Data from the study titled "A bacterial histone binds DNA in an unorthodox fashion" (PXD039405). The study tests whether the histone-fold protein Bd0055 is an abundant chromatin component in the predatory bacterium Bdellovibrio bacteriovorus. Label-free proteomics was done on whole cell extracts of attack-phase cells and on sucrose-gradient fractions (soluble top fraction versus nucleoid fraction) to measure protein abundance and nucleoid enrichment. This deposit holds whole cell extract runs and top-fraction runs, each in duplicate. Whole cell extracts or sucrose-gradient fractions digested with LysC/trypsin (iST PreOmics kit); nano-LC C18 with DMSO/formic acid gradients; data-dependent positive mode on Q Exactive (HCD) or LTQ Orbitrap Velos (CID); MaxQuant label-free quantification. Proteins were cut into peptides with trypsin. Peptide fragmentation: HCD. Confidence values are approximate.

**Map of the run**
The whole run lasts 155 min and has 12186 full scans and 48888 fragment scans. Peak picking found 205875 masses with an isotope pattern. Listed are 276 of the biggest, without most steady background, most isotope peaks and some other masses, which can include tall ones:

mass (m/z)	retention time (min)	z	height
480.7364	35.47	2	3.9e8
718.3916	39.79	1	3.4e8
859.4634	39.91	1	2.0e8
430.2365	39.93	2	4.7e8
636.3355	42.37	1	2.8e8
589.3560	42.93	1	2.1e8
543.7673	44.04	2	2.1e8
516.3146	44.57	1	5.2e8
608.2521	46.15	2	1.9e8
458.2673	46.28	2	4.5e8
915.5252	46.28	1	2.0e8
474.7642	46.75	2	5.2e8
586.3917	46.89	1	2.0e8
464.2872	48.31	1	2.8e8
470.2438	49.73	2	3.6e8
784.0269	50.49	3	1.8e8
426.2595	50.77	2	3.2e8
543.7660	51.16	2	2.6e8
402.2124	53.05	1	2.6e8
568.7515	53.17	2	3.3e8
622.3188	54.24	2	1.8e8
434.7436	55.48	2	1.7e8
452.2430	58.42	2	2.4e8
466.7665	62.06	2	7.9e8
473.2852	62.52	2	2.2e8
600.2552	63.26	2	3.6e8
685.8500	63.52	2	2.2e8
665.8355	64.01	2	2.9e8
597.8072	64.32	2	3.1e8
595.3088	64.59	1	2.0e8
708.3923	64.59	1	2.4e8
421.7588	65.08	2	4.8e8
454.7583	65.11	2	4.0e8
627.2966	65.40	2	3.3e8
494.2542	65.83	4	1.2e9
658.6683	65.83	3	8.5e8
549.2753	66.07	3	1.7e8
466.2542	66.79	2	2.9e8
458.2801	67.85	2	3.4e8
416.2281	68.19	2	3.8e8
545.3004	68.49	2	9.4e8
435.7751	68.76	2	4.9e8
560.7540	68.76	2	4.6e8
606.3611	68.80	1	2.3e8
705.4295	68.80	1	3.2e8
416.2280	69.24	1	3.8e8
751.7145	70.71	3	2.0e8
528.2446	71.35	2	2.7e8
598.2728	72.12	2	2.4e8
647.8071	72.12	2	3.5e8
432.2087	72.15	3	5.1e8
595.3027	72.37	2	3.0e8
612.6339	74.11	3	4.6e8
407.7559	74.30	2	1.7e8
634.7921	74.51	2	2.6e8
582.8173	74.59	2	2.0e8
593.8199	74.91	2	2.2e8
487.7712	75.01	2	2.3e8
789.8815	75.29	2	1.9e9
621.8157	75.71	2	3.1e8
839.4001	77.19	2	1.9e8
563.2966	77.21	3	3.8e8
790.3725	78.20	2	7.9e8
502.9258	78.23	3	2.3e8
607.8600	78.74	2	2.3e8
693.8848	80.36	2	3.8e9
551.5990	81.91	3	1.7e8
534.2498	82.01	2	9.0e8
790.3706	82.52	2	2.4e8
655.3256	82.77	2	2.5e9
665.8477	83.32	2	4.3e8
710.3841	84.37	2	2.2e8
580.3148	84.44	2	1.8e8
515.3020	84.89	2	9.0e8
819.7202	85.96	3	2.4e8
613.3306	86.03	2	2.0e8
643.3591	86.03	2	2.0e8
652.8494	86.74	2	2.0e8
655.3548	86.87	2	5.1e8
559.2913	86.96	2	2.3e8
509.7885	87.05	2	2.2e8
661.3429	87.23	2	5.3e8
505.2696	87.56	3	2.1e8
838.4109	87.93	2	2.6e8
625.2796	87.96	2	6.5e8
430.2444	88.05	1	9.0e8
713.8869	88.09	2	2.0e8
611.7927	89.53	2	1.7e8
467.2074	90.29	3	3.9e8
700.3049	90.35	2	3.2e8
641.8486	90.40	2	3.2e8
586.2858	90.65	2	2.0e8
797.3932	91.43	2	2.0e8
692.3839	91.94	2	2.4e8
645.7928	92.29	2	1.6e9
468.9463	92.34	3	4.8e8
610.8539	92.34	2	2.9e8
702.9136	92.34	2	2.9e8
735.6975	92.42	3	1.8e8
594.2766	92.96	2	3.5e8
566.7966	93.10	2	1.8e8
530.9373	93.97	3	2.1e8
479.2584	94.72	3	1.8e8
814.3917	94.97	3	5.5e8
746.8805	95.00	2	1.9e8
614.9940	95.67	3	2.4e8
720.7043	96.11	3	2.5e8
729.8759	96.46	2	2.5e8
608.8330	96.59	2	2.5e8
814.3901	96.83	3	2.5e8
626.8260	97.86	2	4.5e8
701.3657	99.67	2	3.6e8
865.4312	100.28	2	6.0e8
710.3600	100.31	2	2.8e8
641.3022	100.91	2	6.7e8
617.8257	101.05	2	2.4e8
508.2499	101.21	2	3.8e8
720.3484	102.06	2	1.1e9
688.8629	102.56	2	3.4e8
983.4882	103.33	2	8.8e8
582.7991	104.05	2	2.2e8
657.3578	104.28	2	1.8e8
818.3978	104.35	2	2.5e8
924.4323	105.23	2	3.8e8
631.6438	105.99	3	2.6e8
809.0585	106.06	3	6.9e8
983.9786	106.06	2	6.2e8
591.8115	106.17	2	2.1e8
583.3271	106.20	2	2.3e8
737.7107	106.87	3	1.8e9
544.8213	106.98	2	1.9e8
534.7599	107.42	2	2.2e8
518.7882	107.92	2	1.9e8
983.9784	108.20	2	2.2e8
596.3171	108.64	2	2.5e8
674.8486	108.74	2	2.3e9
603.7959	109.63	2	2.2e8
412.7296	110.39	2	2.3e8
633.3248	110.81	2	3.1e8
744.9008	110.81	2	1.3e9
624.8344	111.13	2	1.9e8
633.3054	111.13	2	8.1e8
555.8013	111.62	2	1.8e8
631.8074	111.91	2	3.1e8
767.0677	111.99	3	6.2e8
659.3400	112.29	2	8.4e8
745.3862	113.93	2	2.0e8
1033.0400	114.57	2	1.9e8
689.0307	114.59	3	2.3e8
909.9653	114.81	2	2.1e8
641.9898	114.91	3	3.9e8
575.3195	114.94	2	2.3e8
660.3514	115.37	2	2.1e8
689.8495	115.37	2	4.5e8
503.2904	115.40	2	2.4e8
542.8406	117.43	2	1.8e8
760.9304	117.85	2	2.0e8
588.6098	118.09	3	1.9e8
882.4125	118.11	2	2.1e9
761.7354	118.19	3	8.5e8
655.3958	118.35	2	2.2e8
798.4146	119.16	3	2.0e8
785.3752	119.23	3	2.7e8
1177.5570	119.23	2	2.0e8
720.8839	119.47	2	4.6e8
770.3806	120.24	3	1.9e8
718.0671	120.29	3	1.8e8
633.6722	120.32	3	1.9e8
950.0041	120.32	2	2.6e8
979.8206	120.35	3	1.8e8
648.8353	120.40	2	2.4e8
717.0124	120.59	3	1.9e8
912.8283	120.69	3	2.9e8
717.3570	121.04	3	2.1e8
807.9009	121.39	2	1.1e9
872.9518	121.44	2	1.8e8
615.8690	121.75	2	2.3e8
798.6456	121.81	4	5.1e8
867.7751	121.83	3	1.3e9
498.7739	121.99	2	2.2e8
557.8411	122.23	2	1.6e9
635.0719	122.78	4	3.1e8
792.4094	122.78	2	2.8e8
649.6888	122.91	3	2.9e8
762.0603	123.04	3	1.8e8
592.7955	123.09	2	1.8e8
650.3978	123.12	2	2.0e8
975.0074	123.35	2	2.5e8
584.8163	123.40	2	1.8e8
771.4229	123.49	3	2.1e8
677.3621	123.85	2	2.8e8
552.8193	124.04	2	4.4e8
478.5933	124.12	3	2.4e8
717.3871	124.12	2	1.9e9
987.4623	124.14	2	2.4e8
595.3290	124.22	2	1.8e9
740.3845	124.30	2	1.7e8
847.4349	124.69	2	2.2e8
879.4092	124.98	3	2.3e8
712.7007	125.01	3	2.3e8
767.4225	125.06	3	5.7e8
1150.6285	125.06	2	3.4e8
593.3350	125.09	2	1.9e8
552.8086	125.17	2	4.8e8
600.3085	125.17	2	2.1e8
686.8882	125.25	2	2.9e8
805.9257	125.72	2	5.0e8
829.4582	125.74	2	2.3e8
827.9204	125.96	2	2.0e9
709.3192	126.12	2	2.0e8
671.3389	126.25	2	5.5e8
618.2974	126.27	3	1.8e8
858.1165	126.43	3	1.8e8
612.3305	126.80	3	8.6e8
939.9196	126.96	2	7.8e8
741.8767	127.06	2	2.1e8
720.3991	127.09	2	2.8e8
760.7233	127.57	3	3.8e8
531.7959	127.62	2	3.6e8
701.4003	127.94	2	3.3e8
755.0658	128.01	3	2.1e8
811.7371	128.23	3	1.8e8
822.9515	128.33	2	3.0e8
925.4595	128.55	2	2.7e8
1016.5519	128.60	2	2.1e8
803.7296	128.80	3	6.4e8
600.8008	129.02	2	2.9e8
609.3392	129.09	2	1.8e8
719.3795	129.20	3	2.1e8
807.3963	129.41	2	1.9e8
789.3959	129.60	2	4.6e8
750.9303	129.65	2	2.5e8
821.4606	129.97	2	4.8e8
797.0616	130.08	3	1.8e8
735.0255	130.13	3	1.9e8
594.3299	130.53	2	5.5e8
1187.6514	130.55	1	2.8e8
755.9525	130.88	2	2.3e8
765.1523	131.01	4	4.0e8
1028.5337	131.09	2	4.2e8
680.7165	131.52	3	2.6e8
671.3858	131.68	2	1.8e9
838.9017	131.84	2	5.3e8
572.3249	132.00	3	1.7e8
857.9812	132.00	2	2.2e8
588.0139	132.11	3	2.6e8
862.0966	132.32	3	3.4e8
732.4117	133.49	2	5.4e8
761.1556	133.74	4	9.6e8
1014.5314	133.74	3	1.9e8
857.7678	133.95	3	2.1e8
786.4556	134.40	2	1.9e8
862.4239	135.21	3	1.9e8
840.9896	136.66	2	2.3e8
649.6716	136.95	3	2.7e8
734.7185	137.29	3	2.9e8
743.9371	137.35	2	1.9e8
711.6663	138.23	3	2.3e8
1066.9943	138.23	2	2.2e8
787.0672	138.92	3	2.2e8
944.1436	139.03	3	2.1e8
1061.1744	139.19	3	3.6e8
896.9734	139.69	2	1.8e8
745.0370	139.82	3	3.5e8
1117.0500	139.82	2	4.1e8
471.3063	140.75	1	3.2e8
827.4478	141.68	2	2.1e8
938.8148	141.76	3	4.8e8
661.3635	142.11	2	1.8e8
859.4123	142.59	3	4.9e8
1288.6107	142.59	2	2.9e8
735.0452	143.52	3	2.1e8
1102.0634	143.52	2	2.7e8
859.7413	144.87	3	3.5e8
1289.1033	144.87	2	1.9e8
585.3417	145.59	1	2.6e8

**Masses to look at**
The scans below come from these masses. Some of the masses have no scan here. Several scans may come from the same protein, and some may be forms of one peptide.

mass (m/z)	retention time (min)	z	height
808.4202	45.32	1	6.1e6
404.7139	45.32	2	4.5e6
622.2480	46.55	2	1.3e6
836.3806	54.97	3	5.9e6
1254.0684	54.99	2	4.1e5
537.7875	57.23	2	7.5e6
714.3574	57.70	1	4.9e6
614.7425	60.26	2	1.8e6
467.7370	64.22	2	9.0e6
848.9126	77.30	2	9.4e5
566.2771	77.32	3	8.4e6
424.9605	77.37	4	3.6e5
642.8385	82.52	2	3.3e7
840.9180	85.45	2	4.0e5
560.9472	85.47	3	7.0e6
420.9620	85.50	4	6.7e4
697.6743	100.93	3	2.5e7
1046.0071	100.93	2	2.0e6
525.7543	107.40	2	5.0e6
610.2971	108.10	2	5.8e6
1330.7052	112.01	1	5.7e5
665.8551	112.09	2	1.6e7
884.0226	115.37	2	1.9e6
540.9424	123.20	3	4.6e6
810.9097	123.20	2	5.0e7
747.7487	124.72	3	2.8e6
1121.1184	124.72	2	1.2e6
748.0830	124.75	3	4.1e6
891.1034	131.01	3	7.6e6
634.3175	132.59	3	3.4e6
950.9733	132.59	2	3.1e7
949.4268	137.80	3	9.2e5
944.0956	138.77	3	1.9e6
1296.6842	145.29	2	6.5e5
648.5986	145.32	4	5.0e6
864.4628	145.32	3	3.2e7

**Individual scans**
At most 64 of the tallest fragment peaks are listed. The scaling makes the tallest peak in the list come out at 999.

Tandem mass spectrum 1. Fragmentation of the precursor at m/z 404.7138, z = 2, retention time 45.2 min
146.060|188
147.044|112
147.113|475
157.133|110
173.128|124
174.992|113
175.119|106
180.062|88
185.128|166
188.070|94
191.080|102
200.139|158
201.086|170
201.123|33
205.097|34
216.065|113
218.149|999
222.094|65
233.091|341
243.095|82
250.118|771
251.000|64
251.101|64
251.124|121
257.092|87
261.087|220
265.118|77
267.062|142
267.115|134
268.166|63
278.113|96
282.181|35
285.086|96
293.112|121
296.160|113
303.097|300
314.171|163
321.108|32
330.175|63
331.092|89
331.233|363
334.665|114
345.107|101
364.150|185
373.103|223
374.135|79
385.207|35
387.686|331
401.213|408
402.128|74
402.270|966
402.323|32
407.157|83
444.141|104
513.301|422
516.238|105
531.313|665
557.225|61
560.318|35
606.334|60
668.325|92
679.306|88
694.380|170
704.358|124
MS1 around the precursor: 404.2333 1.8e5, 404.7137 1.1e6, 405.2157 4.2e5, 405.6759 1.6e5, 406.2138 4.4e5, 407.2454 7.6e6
Fragment assignments:
mz,ion
147.11,y1
157.13,int AI-CO
185.13,int AI
200.14,y2-H2O
201.09,int EA
201.12,y2-NH3
218.15,y2
250.12,a2
261.09,b2-NH3
265.12,int YE-CO
278.11,b2
293.11,int YE
296.16,int EAI-H2O
314.17,int EAI
331.23,y3
364.15,int YEA
385.21,int EAIA
402.27,y4
407.16,b3
513.30,y5-H2O
531.31,y5
694.38,y6
Interpretation: NYEAIAK (high, 99%)
Source protein: RNA polymerase sigma-54 factor (rpoN, Q6MPK9)

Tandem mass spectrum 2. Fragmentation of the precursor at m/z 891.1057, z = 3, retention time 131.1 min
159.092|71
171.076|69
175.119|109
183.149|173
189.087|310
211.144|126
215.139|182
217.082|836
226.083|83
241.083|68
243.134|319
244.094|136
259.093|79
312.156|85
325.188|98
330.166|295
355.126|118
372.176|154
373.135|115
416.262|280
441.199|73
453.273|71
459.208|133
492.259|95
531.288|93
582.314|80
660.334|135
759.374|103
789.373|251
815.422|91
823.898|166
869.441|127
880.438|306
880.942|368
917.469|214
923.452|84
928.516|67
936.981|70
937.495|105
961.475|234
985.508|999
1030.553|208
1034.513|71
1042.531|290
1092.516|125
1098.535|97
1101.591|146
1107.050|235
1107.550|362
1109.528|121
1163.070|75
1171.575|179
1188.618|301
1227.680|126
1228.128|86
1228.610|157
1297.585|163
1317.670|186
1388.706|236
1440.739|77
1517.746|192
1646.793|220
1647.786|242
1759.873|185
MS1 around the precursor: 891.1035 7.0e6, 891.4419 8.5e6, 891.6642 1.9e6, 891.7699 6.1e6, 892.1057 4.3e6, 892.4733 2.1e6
Fragment assignments:
mz,ion
175.12,y1
183.15,int PI-CO
189.09,a2
211.14,int PI
215.14,int EL-CO
217.08,b2
226.08,int EN-H2O
241.08,int EE-H2O
243.13,int EL
244.09,int EN
259.09,int EE
312.16,b3-H2O
325.19,int NPI
330.17,b3
355.13,int EEN-H2O
372.18,int ELE
373.14,int EEN
416.26,y3
441.20,b4-H2O
453.27,int PILE
459.21,b4
531.29,y4
582.31,int PILEE
660.33,y5
759.37,y13^2+
789.37,y6
823.90,y14^2+
880.44,y15^2+
880.94,y15^2+ isotope
917.47,y7
936.98,y16^2+
985.51,y17^2+
1030.55,y8
1042.53,y18^2+
1098.54,y19-NH3^2+
1101.59,y9
1107.05,y19^2+
1107.55,y19^2+ isotope
1163.07,y20-NH3^2+
1171.58,y20^2+
1188.62,y10
1317.67,y11
1388.71,y12
1517.75,y13
1646.79,y14
1647.79,y14 isotope
1759.87,y15
Interpretation: SELEENPILEEAESALKEEDLQR (high, 99%)
Source protein: RNA polymerase sigma-54 factor (rpoN, Q6MPK9)

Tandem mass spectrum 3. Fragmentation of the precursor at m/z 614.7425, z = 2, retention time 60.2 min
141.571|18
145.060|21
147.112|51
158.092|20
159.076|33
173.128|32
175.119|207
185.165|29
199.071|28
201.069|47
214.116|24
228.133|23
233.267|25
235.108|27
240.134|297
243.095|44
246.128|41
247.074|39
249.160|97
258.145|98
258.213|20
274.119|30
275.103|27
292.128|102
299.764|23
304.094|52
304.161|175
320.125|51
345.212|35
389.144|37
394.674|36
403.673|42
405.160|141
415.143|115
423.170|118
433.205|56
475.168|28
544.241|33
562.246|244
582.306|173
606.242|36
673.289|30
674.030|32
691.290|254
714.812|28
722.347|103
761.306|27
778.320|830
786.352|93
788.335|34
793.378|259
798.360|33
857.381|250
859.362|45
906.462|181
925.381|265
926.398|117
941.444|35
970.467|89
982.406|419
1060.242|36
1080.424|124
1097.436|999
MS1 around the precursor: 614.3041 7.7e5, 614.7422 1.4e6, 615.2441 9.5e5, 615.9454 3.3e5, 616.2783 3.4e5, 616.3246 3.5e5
Fragment assignments:
mz,ion
158.09,y1-NH3
175.12,y1
235.11,int FS
247.07,b2
274.12,int GFS-H2O
292.13,int GFS
304.09,b3
304.16,y2
320.13,int N[Deamidated]GF
433.21,y3
475.17,int SEEE
544.24,y4-H2O
562.25,y4
691.29,y5
778.32,y6
925.38,y7
982.41,y8
1080.42,y9-NH3
1097.44,y9
Interpretation: MN[Deamidated]GFSEEEER (high, 99%)
Source protein: RNA polymerase sigma-54 factor (rpoN, Q6MPK9)

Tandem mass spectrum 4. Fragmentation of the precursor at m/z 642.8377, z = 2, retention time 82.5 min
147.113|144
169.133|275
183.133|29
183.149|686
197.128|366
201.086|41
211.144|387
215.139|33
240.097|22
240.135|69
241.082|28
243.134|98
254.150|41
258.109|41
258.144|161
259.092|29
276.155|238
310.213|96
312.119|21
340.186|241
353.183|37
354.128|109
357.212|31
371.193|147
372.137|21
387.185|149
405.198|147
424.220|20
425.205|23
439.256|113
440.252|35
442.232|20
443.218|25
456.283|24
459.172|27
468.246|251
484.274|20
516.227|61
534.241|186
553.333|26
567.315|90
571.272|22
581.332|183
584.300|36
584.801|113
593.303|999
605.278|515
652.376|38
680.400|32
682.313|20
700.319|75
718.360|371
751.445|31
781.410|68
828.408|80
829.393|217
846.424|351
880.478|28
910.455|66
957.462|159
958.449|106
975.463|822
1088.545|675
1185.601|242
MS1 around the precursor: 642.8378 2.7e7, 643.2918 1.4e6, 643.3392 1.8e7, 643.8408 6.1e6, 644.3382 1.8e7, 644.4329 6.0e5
Fragment assignments:
mz,ion
147.11,y1
169.13,a2
183.15,int PL-CO
197.13,b2
201.09,int AE
211.14,int PL
215.14,int LE-CO
240.10,int EQ-H2O
241.08,int EE-H2O
243.13,int LE
258.11,int EQ
258.14,y2-H2O
259.09,int EE
276.16,y2
310.21,b3
340.19,int PLE
353.18,int LEQ-H2O
371.19,int LEQ
387.19,y3-H2O
405.20,y3
439.26,b4
442.23,int EQIA
459.17,int AEEE
468.25,int PLEQ
484.27,int LEQI
516.23,y4-H2O
534.24,y4
567.32,b5
581.33,int PLEQI
584.30,y10-H2O^2+
593.30,y10^2+
605.28,y5
680.40,b6
718.36,y6
828.41,y7-H2O
829.39,y7-NH3
846.42,y7
880.48,b8
975.46,y8
1088.55,y9
1185.60,y10
Interpretation: VPLEQIAEEEK (high, 99%)
Source protein: RNA polymerase sigma-54 factor (rpoN, Q6MPK9)

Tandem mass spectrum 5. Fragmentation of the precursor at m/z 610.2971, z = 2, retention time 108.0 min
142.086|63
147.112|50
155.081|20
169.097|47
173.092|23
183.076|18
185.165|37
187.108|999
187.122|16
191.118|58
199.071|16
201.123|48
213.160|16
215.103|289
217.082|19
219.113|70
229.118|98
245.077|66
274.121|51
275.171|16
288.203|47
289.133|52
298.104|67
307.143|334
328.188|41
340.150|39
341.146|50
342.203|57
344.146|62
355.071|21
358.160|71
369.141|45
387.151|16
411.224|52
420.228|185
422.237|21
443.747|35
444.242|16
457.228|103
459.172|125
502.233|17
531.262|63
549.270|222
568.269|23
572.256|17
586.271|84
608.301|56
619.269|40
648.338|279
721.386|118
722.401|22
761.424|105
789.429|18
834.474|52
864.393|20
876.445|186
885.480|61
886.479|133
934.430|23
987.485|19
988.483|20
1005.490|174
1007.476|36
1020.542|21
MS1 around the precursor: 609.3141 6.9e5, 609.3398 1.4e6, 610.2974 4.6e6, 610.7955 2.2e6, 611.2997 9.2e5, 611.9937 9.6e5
Fragment assignments:
mz,ion
147.11,y1
185.17,int IV-CO
187.11,a2
201.12,int VE-CO
213.16,int IV
215.10,b2
217.08,int ED-CO
229.12,int VE
245.08,int ED
274.12,int IC[Carbamidomethyl]
289.13,y2-H2O
307.14,y2
328.19,int DIV
340.15,int EDI-H2O
342.20,int IVE
344.15,b3
358.16,int EDI
420.23,y3
457.23,int VEDI
459.17,b4
502.23,int VEIC[Carbamidomethyl]
531.26,y4-H2O
549.27,y4
572.26,b5
648.34,y5
761.42,y6
876.45,y7
987.49,y8-H2O
988.48,y8-H2O isotope
1005.49,y8
Interpretation: DVEDIVEIC[Carbamidomethyl]K (high, 99%)
Source protein: RNA polymerase sigma-54 factor (rpoN, Q6MPK9)
Apparently also in the isolation window: EADAILADFQK (2+), giving y2 275.17, b4 387.15, y3 422.24, y5 608.30, y6 721.39, y7 834.47, y9 1020.54

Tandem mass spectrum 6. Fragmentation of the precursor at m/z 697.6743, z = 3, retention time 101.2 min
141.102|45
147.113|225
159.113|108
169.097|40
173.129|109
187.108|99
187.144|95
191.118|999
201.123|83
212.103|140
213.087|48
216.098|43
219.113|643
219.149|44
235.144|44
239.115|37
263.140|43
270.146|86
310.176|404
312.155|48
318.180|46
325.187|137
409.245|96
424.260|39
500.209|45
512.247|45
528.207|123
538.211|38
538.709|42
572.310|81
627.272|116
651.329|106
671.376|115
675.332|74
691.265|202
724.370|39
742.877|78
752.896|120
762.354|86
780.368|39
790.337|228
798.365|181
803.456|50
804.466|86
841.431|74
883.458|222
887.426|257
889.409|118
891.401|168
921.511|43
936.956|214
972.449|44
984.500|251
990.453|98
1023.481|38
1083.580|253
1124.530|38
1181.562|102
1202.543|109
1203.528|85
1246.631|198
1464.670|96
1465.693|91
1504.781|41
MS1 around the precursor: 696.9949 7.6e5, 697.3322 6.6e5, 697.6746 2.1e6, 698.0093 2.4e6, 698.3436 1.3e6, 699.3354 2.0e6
Fragment assignments:
mz,ion
147.11,y1
159.11,int VS-CO
169.10,int VS-H2O
173.13,int VT-CO
187.11,int VS
191.12,a2
201.12,int VT
213.09,int PD
219.11,b2
235.14,int YV-CO
239.12,int TH
263.14,int YV
310.18,y2
312.16,int PDV
318.18,b3
409.25,y3
572.31,y4
671.38,y5
742.88,y12^2+
883.46,y7
887.43,y15^2+
936.96,y16^2+
984.50,y8
1083.58,y9
1246.63,y10
Interpretation: AFVSSDTHYVTPDVYVYK (high, 99%)
Source protein: RNA polymerase sigma-54 factor (rpoN, Q6MPK9)

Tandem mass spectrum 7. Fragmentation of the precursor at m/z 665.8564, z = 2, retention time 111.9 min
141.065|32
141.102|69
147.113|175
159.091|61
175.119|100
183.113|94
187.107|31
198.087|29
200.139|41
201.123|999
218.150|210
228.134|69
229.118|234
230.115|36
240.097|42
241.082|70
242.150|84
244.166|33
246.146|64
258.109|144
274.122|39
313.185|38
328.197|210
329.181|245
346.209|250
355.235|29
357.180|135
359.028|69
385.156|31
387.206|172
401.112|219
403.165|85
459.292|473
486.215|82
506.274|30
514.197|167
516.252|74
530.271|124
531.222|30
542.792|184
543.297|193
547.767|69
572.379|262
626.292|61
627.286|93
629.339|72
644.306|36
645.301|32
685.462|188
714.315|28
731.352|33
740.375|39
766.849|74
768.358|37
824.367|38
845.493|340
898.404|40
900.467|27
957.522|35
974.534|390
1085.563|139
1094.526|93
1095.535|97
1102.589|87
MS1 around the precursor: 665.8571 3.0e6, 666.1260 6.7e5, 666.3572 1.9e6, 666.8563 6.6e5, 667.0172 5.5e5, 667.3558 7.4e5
Fragment assignments:
mz,ion
147.11,y1
200.14,y2-H2O
201.12,a2
218.15,y2
229.12,b2
230.12,int QE-CO
240.10,int QE-H2O
242.15,int LQ
258.11,int QE
274.12,int C[Carbamidomethyl]L
313.19,int IQA
328.20,y3-H2O
329.18,a3
346.21,y3
355.24,int LIQ
357.18,b3
385.16,int EC[Carbamidomethyl]L-H2O
387.21,int C[Carbamidomethyl]LL
403.17,int EC[Carbamidomethyl]L
459.29,y4
486.22,b4
516.25,int EC[Carbamidomethyl]LL
531.22,int LQEC[Carbamidomethyl]
542.79,y9-H2O^2+
543.30,y9-H2O^2+ isotope
572.38,y5
685.46,y6
845.49,y7
974.53,y8
1085.56,y9-NH3
1102.59,y9
Interpretation: DLQEC[Carbamidomethyl]LLIQAK (high, 99%)
Source protein: RNA polymerase sigma-54 factor (rpoN, Q6MPK9)

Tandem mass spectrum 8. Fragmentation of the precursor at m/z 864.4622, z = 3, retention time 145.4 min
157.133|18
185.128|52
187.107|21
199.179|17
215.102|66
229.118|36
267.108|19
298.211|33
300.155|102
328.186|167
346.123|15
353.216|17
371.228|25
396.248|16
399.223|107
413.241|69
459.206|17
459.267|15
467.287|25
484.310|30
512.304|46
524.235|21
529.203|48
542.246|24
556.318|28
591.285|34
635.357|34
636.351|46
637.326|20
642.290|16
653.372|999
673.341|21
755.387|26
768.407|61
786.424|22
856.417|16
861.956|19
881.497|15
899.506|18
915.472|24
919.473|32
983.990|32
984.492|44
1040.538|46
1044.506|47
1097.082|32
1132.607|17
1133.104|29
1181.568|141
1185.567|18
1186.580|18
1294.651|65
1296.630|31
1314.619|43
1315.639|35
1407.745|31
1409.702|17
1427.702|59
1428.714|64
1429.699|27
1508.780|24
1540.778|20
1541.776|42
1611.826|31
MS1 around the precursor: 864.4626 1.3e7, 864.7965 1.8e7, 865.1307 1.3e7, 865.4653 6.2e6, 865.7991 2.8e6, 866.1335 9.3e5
Fragment assignments:
mz,ion
157.13,int LA-CO
185.13,int LA
187.11,a2
215.10,b2
229.12,int DL
267.11,int HE
298.21,int LAL
300.16,int DLA
328.19,b3
346.12,int EDT
371.23,a4
399.22,b4
413.24,int DLAL
459.21,int LEDT
459.27,y5
484.31,a5
512.30,b5
529.20,int HEFD
556.32,y6
591.29,y11^2+
636.35,y7-NH3
653.37,y7
768.41,y8
861.96,y16^2+
915.47,y9
919.47,y17^2+
983.99,y18^2+
984.49,y18^2+ isotope
1040.54,y19^2+
1044.51,y10
1097.08,y20^2+
1132.61,y21^2+
1133.10,y21^2+ isotope
1181.57,y11
1294.65,y12
1407.75,y13
1508.78,y14
Interpretation: VDLALLEDTLTLIHEFDPPGVGAR (high, 99%)
Source protein: RNA polymerase sigma-54 factor (rpoN, Q6MPK9)

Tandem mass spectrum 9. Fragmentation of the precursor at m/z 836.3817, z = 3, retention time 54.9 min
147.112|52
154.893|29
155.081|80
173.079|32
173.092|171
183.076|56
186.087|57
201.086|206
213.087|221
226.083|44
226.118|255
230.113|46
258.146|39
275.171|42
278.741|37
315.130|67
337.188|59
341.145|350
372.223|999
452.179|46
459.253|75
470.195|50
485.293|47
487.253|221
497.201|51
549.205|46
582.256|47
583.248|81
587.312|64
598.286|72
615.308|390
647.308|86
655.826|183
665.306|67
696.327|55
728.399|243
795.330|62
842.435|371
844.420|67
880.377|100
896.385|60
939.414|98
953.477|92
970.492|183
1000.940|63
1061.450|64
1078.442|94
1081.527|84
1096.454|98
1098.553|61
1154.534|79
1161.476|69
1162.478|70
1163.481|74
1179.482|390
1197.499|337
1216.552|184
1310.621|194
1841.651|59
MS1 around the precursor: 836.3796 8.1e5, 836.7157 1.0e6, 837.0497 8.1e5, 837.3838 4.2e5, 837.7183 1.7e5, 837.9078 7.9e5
Fragment assignments:
mz,ion
147.11,y1
173.09,a2
183.08,b2-H2O
186.09,int AN
201.09,b2
213.09,int PD
226.12,int PQ
258.15,y2-NH3
275.17,y2
315.13,int ANE
341.15,int PDQ
372.22,y3
487.25,y4
497.20,b5-H2O
583.25,int PDQQN
598.29,y5-NH3
615.31,y5
647.31,y11-NH3^2+
655.83,y11^2+
696.33,int PDQQNI
728.40,y6
842.44,y7
880.38,b8
953.48,y8-NH3
970.49,y8
1078.44,b10-H2O
1081.53,y9-NH3
1096.45,b10
1098.55,y9
1179.48,b11-H2O
1197.50,b11
1310.62,y11
Interpretation: EAANEVEHSETPDQQNIQDPQK (high, 99%)
Source protein: RNA polymerase sigma-54 factor (rpoN, Q6MPK9)

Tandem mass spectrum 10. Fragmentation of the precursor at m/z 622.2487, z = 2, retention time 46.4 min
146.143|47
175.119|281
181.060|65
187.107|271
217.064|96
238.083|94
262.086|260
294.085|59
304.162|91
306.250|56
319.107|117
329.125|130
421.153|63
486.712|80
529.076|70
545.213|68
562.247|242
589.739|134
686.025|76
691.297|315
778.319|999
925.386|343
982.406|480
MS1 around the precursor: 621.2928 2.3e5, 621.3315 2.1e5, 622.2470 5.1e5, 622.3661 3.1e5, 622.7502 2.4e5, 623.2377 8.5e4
Relative to scan 3, this peptide measures about 15.01 Da heavier. The peaks in common include that scan's y1, y2, y4, y5, y6, y7 and y8. Moved by the same mass: that scan's b2 to 262.09, b3 to 319.11.
Fragment assignments:
mz,ion
175.12,y1
262.09,b2
304.16,y2
319.11,b3
545.21,y4-NH3
562.25,y4
691.30,y5
778.32,y6
925.39,y7
982.41,y8
Interpretation: M[Oxidation]NGFSEEEER (high, 99%)
Source protein: RNA polymerase sigma-54 factor (rpoN, Q6MPK9)

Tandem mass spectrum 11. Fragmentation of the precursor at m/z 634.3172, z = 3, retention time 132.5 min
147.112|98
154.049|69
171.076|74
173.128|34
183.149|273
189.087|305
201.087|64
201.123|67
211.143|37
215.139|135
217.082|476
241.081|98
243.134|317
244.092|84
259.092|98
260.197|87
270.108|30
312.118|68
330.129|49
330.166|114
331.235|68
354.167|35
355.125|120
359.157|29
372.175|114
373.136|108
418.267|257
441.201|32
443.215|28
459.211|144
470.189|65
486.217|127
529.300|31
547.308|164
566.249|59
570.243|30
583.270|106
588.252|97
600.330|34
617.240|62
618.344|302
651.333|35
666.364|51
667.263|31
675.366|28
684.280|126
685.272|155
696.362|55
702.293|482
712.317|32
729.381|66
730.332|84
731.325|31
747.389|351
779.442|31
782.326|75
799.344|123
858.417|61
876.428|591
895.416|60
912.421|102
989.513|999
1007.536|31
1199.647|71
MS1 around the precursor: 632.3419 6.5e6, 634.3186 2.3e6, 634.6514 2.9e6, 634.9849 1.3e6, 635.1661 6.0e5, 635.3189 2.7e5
Compared with scan 2, the neutral mass is about 770.37 Da lighter. The peaks in common include scan 2's b2, b3 and b4. Shifted by that mass: scan 2's y9 to 331.24 (y3 here), y11 to 547.31 (y5 here), y12 to 618.34 (y6 here), y13 to 747.39 (y7 here), y14 to 876.43 (y8 here).
Fragment assignments:
mz,ion
147.11,y1
183.15,int PI-CO
189.09,a2
201.09,int EA
201.12,y4-NH3^2+
211.14,int PI
215.14,int EL-CO
217.08,b2
241.08,int EE-H2O
243.13,int EL
244.09,int EN
259.09,int EE
260.20,y2
312.12,int EEA-H2O
330.13,int EEA
330.17,b3
331.24,y3
354.17,int ELE-H2O
355.13,int EEN-H2O
359.16,int AESA
372.18,int ELE
373.14,int EEN
418.27,y4
441.20,b4-H2O
443.22,int LEEA
459.21,b4
470.19,int EENP
486.22,int LEEN
529.30,y5-H2O
547.31,y5
570.24,b5-H2O
588.25,b5
600.33,y11^2+
618.34,y6
684.28,b6-H2O
685.27,b6-NH3
702.29,b6
729.38,y7-H2O
747.39,y7
782.33,b7-NH3
799.34,b7
858.42,y8-H2O
876.43,y8
895.42,b8-NH3
912.42,b8
989.51,y9
1199.65,y11
Interpretation: SELEENPILEEAESALK (high, 99%)
Source protein: RNA polymerase sigma-54 factor (rpoN, Q6MPK9)

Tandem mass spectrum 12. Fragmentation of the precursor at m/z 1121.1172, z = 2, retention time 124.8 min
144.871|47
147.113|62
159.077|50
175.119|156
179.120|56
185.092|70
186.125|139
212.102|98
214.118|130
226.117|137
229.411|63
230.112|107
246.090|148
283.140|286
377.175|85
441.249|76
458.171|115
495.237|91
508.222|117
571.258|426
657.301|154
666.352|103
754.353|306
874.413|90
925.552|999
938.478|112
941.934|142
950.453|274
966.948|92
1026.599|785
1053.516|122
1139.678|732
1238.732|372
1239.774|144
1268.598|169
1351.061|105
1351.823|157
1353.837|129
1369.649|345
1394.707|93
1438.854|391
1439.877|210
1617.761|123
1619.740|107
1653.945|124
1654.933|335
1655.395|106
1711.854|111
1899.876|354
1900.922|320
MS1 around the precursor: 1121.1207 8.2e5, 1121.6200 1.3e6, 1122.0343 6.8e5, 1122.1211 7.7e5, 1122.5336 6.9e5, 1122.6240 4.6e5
Fragment assignments:
mz,ion
147.11,y1
212.10,b2-H2O
226.12,int PQ
230.11,b2
246.09,int MN
458.17,b4-NH3
571.26,b5-NH3
657.30,b6-H2O
666.35,int PQLQQA
925.55,y8
1026.60,y9
1139.68,y10
1238.73,y11
1351.82,y12
1438.85,y13
1653.95,y15
Interpretation: QTMNLSQSLVITPQLQQAIK (fairly high, 90%)
Source protein: RNA polymerase sigma-54 factor (rpoN, Q6MPK9)
Apparently also in the isolation window: NVEPGQTFTNTDAIFVMSDR (2+), giving y1 175.12, b2 214.12, y3 377.18, y6 754.35, y8 938.48, y17 1899.88

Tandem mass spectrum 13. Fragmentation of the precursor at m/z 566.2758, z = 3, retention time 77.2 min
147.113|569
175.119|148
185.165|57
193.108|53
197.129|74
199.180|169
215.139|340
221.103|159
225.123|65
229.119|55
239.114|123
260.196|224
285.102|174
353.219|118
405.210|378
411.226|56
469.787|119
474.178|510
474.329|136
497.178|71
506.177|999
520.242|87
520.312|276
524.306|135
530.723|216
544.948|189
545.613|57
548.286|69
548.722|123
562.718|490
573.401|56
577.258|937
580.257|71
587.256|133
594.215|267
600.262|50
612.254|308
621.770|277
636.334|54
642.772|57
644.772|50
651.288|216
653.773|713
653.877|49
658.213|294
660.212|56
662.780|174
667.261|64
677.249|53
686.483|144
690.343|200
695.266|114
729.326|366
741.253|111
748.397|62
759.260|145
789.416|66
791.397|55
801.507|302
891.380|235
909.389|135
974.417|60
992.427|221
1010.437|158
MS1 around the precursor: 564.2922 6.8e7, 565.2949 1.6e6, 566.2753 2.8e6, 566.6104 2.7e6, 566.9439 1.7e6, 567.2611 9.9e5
Fragment assignments:
mz,ion
147.11,y1
197.13,int TL-H2O
215.14,int TL
221.10,b2-CH4SO
229.12,int DL
239.11,int TH
260.20,y2
285.10,b2
469.79,y8^2+
474.33,y4
497.18,b8-H2O^2+
506.18,b8^2+
520.31,y9^2+
544.95,prec-CH4SO^3+
562.72,b9^2+
573.40,y5
594.22,b5-CH4SO
612.25,b10^2+
653.77,b11-H2O^2+
658.21,b5
662.78,b11^2+
686.48,y6
695.27,b6-CH4SO
741.25,b6-H2O
759.26,b6
801.51,y7
Interpretation: HM[Oxidation]EEDTHDLVTLIK (fairly high, 90%)
Source protein: RNA polymerase sigma-54 factor (rpoN, Q6MPK9)

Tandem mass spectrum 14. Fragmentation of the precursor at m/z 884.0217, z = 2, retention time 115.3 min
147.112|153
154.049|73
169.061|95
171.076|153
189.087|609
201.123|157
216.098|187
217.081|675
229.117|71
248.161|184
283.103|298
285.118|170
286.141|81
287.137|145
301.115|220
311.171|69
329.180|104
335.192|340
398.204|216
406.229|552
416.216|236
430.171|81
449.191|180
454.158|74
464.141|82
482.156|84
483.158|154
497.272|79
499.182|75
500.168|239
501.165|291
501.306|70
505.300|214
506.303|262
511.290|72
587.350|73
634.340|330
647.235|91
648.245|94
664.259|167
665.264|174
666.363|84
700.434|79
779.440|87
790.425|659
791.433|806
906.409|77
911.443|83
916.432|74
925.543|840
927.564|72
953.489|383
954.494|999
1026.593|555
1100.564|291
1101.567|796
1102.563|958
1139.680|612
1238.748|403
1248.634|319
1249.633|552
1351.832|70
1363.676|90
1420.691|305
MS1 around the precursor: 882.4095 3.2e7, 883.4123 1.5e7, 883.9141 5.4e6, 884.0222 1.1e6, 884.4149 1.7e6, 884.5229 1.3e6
Against scan 12, the neutral mass is about 474.19 Da lighter. The peaks in common include scan 12's y1, y8, y9, y10, y11 and y12.
Fragment assignments:
mz,ion
147.11,y1
201.12,b2
311.17,b3-H2O
329.18,b3
398.20,b4-H2O
416.22,b4
511.29,b5-H2O
587.35,y5
700.43,y6
925.54,y8
1026.59,y9
1139.68,y10
1238.75,y11
1351.83,y12
Interpretation: LSQSLVITPQLQQAIK (high, 99%)
Source protein: RNA polymerase sigma-54 factor (rpoN, Q6MPK9)

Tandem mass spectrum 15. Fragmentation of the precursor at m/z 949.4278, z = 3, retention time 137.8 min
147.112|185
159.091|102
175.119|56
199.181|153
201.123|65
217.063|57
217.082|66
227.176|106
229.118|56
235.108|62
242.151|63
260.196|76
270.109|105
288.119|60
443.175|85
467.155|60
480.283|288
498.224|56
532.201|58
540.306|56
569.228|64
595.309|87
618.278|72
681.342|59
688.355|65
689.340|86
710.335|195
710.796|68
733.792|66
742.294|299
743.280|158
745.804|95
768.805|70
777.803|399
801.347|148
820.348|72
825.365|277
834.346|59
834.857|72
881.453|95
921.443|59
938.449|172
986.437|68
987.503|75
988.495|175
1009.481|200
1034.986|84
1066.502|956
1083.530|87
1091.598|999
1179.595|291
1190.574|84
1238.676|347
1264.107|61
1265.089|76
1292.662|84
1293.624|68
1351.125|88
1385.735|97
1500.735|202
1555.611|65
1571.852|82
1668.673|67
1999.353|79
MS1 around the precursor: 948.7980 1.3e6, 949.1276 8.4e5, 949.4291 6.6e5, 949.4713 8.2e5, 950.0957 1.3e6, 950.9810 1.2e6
Fragment assignments:
mz,ion
147.11,y1
199.18,int LI-CO
201.12,int ID-CO
217.08,int SE
227.18,int LI
229.12,int ID
235.11,int FS
242.15,int IGA
260.20,y2
467.16,b4
480.28,y4
595.31,y5
710.34,y6
742.29,b13^2+
768.81,b14-H2O^2+
777.80,b14^2+
825.37,y7
834.35,b15^2+
938.45,y8
1009.48,y9
1066.50,y10
1179.60,y11
1190.57,y22^2+
1264.11,y23^2+
1292.66,y12
Interpretation: M[Oxidation]N[Deamidated]GFSEEEERAADALIGAIDDDGYIK (fairly high, 95%)
Source protein: RNA polymerase sigma-54 factor (rpoN, Q6MPK9)

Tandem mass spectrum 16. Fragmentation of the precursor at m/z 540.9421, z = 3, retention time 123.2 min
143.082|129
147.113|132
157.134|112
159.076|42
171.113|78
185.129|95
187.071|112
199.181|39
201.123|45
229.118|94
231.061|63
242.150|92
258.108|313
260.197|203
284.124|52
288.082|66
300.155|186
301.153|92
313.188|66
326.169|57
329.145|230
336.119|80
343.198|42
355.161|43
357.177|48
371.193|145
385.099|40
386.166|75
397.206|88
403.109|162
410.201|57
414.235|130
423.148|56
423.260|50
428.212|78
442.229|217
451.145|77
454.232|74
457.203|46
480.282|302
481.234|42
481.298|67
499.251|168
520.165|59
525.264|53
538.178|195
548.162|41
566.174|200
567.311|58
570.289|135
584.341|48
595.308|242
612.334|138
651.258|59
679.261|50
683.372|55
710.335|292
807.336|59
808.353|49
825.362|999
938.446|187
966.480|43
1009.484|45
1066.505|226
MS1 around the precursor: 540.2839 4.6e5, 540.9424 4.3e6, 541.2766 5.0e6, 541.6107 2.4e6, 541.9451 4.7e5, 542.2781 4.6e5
Against scan 15, the neutral mass is about 1225.46 Da lighter. The peaks in common include scan 15's y2, y4, y5, y6, y7, y8, y9 and y10.
Fragment assignments:
mz,ion
143.08,b2
147.11,y1
157.13,int AL-CO
159.08,int AD-CO
171.11,int IG
185.13,int AL
187.07,int AD
201.12,int ID-CO
229.12,int ID
231.06,int DD
242.15,int IGA
258.11,b3
260.20,y2
288.08,int DDG
300.16,int DAL
301.15,a4
329.15,b4
336.12,int DGY
357.18,int GAID
371.19,int ADAL
403.11,int DDDG
414.24,a5
423.26,y3
442.23,b5
451.15,int DDGY
480.28,y4
584.34,a7
595.31,y5
612.33,b7
683.37,b8
710.34,y6
825.36,y7
938.45,y8
1009.48,y9
1066.51,y10
Interpretation: AADALIGAIDDDGYIK (high, 99%)
Source protein: RNA polymerase sigma-54 factor (rpoN, Q6MPK9)

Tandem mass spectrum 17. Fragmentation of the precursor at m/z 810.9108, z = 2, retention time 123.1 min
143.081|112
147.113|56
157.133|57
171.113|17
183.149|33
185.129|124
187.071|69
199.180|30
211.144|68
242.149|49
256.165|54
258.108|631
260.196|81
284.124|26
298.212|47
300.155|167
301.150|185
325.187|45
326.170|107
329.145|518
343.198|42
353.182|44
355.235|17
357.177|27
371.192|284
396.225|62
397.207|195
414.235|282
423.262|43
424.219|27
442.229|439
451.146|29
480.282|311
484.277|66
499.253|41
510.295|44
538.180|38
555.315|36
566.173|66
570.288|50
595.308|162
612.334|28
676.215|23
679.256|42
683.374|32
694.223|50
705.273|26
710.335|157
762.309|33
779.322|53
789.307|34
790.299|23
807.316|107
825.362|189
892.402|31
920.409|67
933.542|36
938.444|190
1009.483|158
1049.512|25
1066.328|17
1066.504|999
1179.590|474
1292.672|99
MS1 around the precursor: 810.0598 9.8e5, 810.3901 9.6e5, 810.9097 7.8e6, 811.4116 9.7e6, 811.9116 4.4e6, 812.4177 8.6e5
Same neutral mass as scan 16, at another charge and at about the same time. The peaks in common include scan 16's y3, y4, y5, y6, y7, y8, y9 and y10.
Fragment assignments:
mz,ion
143.08,b2
147.11,y1
157.13,int AL-CO
171.11,int IG
185.13,int AL
187.07,int AD
242.15,int IGA
258.11,b3
260.20,y2
298.21,int ALI
300.16,int DAL
301.15,a4
329.15,b4
355.24,int ALIG
357.18,int GAID
371.19,int ADAL
414.24,a5
423.26,y3
424.22,b5-H2O
442.23,b5
451.15,int DDGY
480.28,y4
555.32,b6
595.31,y5
612.33,b7
683.37,b8
710.34,y6
825.36,y7
938.44,y8
1009.48,y9
1066.50,y10
1179.59,y11
1292.67,y12
Interpretation: AADALIGAIDDDGYIK (high, 99%)
Source protein: RNA polymerase sigma-54 factor (rpoN, Q6MPK9)

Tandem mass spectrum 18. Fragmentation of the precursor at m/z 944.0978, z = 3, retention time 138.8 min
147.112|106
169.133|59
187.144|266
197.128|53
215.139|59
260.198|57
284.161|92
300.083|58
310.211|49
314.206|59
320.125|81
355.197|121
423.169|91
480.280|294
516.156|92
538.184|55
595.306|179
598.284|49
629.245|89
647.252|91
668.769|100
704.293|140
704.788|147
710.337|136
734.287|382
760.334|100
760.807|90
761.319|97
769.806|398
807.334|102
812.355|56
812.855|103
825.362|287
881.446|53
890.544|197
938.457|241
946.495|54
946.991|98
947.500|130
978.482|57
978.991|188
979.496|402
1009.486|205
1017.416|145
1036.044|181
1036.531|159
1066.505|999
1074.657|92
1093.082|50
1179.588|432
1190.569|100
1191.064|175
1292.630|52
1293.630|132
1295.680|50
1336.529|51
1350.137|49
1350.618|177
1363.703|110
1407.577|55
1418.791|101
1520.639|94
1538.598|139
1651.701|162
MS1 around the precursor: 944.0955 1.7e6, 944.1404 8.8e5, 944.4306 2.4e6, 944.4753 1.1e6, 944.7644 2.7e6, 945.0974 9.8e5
Compared with scan 15, this peptide measures about 15.99 Da lighter. Shared peaks include that scan's y5, y6, y7, y8, y9, y10, y11 and y22^2+. Moved by the same mass, divided by the ion's charge: scan 15's b13^2+ to 734.29, b14^2+ to 769.81.
Fragment assignments:
mz,ion
147.11,y1
260.20,y2
320.13,int N[Deamidated]GF
480.28,y4
595.31,y5
710.34,y6
734.29,b13^2+
760.81,b14-H2O^2+
769.81,b14^2+
825.36,y7
938.46,y8
1009.49,y9
1066.51,y10
1179.59,y11
1190.57,y22^2+
1191.06,y22^2+ isotope
1292.63,y24^2+
1350.14,y25^2+
1363.70,y13
1538.60,b14
1651.70,b15
Interpretation: MN[Deamidated]GFSEEEERAADALIGAIDDDGYIK (fairly high, 90%)
Source protein: RNA polymerase sigma-54 factor (rpoN, Q6MPK9)

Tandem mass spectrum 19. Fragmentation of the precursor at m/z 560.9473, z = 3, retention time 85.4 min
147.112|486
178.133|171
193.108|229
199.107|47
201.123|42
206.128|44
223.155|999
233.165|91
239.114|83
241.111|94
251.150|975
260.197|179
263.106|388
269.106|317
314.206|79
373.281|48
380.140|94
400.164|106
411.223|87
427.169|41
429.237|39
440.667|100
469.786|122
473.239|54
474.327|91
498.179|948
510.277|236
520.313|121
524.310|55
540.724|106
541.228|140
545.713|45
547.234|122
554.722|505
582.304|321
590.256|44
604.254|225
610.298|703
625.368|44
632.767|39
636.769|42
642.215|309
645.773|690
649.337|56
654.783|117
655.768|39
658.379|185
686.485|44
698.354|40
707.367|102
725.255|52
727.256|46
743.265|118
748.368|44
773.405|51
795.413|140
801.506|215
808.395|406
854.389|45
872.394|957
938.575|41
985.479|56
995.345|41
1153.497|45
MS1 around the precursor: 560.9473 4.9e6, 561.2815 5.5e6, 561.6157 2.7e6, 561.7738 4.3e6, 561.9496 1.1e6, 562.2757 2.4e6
Against scan 13, the neutral mass is about 15.99 Da lighter. The peaks in common include that scan's y1, y2, y4, y6, y7, y8^2+ and y9^2+. Moved by the same mass, divided by the ion's charge: that scan's b5 to 642.22, b6 to 743.27, b8^2+ to 498.18, b9^2+ to 554.72, b10^2+ to 604.25.
Fragment assignments:
mz,ion
147.11,y1
201.12,int VT
239.11,int TH
241.11,a2
260.20,y2
269.11,b2
314.21,int LVT
373.28,y3
380.14,b3-H2O
440.67,b7^2+
469.79,y8^2+
474.33,y4
498.18,b8^2+
520.31,y9^2+
545.71,b9-H2O^2+
554.72,b9^2+
604.25,b10^2+
642.22,b5
645.77,b11-H2O^2+
654.78,b11^2+
686.49,y6
698.35,y12-NH3^2+
725.26,b6-H2O
743.27,b6
801.51,y7
938.58,y8
995.35,b8
Interpretation: HMEEDTHDLVTLIK (high, 99%)
Source protein: RNA polymerase sigma-54 factor (rpoN, Q6MPK9)

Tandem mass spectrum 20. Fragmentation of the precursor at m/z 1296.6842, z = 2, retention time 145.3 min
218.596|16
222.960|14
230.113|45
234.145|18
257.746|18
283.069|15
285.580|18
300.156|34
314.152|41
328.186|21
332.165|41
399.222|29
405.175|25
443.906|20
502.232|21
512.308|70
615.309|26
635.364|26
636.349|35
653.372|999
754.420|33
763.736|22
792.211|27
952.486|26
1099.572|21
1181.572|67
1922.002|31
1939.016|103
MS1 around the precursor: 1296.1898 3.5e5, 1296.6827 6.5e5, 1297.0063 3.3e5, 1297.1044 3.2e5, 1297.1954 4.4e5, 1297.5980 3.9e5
Fragment assignments:
mz,ion
300.16,int DLA
328.19,b3
399.22,b4
512.31,b5
636.35,y7-NH3
653.37,y7
754.42,b7
952.49,b9-H2O
1181.57,y11
1939.02,b17
Interpretation: VDLALLEDTLTLIHEFDPPGVGAR isolated at M+1 (fairly high, 90%)
Source protein: RNA polymerase sigma-54 factor (rpoN, Q6MPK9)

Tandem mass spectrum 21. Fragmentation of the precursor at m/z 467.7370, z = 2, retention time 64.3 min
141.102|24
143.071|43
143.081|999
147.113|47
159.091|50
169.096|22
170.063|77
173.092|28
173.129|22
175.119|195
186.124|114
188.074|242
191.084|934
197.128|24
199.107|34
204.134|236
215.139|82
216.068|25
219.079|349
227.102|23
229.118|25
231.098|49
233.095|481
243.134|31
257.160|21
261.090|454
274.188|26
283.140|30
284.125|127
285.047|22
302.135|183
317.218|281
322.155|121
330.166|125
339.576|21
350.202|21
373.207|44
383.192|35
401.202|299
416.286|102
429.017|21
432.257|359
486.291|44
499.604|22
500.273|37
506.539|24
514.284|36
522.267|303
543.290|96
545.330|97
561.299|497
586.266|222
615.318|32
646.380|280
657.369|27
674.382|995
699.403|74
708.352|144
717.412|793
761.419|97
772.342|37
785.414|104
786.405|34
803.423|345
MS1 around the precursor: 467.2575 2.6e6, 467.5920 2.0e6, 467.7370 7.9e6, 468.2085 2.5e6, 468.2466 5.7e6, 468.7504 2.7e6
Fragment assignments:
mz,ion
175.12,y1
233.10,a2
257.16,y2-NH3
261.09,b2
274.19,y2
330.17,int LES
401.20,int LESA
432.26,y4
543.29,y5-H2O
561.30,y5
674.38,y6
785.41,y7-H2O
786.41,y7-NH3
803.42,y7
Interpretation: MELESAVR (high, 99%)
Source protein: RNA polymerase sigma-54 factor (rpoN, Q6MPK9)

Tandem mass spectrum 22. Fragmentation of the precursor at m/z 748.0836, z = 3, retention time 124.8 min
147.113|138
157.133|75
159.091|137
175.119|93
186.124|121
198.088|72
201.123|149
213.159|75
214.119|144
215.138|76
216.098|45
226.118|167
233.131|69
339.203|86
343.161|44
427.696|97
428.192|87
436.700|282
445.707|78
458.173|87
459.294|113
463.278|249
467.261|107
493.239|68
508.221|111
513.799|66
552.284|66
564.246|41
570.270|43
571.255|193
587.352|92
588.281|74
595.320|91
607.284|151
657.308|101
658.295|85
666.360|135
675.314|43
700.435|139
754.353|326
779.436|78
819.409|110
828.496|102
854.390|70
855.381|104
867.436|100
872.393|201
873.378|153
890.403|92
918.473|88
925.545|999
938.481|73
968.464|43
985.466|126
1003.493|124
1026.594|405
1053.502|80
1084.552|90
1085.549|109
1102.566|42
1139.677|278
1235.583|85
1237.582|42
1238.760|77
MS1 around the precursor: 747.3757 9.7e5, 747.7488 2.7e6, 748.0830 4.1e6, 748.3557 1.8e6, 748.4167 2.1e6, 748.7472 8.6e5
Fragment assignments:
mz,ion
147.11,y1
198.09,int SQ-H2O
201.12,int LS
213.16,int LV
215.14,int IT
216.10,int SQ
226.12,int PQ
339.20,int PQL
458.17,b4-NH3
459.29,y4
463.28,y8^2+
467.26,int PQLQ
513.80,y9^2+
570.27,b5-H2O
571.26,b5-NH3
587.35,y5
588.28,b5
595.32,int PQLQQ
657.31,b6-H2O
666.36,int PQLQQA
675.31,b6
700.44,y6
828.50,y7
872.39,b8-H2O
873.38,b8-NH3
890.40,b8
925.55,y8
1003.49,b9
1026.59,y9
1084.55,b10-H2O
1085.55,b10-H2O isotope
1102.57,b10
1139.68,y10
1238.76,y11
Interpretation: QTMNLSQSLVITPQLQQAIK isolated at M+1 (high, 99%)
Source protein: RNA polymerase sigma-54 factor (rpoN, Q6MPK9)

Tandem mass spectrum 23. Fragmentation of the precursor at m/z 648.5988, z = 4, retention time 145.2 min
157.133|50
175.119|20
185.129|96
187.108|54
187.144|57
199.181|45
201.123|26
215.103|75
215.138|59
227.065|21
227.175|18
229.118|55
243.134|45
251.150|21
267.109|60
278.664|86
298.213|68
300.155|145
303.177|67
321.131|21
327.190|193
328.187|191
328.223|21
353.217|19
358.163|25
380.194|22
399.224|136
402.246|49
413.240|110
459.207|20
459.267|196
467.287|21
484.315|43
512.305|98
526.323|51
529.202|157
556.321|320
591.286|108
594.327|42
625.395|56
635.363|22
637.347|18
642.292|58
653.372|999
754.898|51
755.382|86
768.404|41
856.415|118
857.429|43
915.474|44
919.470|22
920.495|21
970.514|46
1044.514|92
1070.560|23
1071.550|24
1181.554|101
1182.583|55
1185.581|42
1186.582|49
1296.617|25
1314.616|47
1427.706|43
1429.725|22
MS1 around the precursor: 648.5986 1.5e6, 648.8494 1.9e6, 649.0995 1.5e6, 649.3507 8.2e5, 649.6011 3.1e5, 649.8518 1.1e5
Same neutral mass as scan 8, in a different charge state and at about the same time. Shared peaks include scan 8's y5, y6, y7, y8, y9, y10, y11^2+ and y17^2+.
Fragment assignments:
mz,ion
157.13,int LA-CO
175.12,y1
185.13,int LA
187.11,a2
187.14,int TL-CO
199.18,int LL-CO
201.12,int DL-CO
215.10,b2
215.14,int TL
227.18,int LL
229.12,int DL
243.13,int LE
251.15,int IH
267.11,int HE
278.66,y6^2+
298.21,int LAL
300.16,int DLA
303.18,y3
327.19,y7^2+
328.19,b3
328.22,int LTL
358.16,int LED
380.19,int IHE
399.22,b4
402.25,y4
413.24,int DLAL
459.21,int LEDT
459.27,y5
484.32,a5
512.31,b5
529.20,int HEFD
556.32,y6
591.29,y11^2+
625.40,b6
653.37,y7
754.90,y14^2+
768.40,y8
915.47,y9
919.47,y17^2+
970.51,b9
1044.51,y10
Interpretation: VDLALLEDTLTLIHEFDPPGVGAR (fairly high, 95%)
Source protein: RNA polymerase sigma-54 factor (rpoN, Q6MPK9)

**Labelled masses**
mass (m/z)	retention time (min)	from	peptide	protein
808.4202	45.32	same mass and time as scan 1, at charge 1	NYEAIAK	rpoN
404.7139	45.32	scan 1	NYEAIAK	rpoN
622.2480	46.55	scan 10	M[Oxidation]NGFSEEEER	rpoN
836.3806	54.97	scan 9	EAANEVEHSETPDQQNIQDPQK	rpoN
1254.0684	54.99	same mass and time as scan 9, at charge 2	EAANEVEHSETPDQQNIQDPQK	rpoN
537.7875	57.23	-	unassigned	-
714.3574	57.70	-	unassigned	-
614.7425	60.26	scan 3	MN[Deamidated]GFSEEEER	rpoN
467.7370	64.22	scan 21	MELESAVR	rpoN
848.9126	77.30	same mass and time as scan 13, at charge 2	HM[Oxidation]EEDTHDLVTLIK	rpoN
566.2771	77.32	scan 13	HM[Oxidation]EEDTHDLVTLIK	rpoN
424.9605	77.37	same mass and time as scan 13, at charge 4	HM[Oxidation]EEDTHDLVTLIK	rpoN
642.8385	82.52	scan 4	VPLEQIAEEEK	rpoN
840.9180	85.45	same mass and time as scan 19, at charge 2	HMEEDTHDLVTLIK	rpoN
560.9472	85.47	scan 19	HMEEDTHDLVTLIK	rpoN
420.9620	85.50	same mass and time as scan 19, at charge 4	HMEEDTHDLVTLIK	rpoN
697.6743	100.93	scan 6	AFVSSDTHYVTPDVYVYK	rpoN
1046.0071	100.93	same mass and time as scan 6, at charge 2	AFVSSDTHYVTPDVYVYK	rpoN
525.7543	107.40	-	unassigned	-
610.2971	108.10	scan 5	DVEDIVEIC[Carbamidomethyl]K	rpoN
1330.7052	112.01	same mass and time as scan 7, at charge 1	DLQEC[Carbamidomethyl]LLIQAK	rpoN
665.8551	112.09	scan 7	DLQEC[Carbamidomethyl]LLIQAK	rpoN
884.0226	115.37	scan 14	LSQSLVITPQLQQAIK	rpoN
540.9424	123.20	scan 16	AADALIGAIDDDGYIK	rpoN
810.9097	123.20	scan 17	AADALIGAIDDDGYIK	rpoN
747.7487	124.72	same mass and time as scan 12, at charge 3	QTMNLSQSLVITPQLQQAIK	rpoN
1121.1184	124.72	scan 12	QTMNLSQSLVITPQLQQAIK	rpoN
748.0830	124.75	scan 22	QTMNLSQSLVITPQLQQAIK isolated at M+1	rpoN
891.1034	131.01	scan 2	SELEENPILEEAESALKEEDLQR	rpoN
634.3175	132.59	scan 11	SELEENPILEEAESALK	rpoN
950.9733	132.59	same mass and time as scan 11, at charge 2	SELEENPILEEAESALK	rpoN
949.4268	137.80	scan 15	M[Oxidation]N[Deamidated]GFSEEEERAADALIGAIDDDGYIK	rpoN
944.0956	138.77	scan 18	MN[Deamidated]GFSEEEERAADALIGAIDDDGYIK	rpoN
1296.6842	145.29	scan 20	VDLALLEDTLTLIHEFDPPGVGAR isolated at M+1	rpoN
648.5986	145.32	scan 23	VDLALLEDTLTLIHEFDPPGVGAR	rpoN
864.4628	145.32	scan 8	VDLALLEDTLTLIHEFDPPGVGAR	rpoN

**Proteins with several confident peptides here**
- Scans 1, 2, 3, 4, 5, 6, 7, 8, 9, 10, 11, 12, 13, 14, 15, 16, 17, 18, 19, 20, 21, 22 and 23: 16 peptides of RNA polymerase sigma-54 factor (rpoN, Q6MPK9). These scans cover residues 5-24, 31-61, 64-85, 135-220, 230-236, 241-250 and 262-279 of its 478 residues.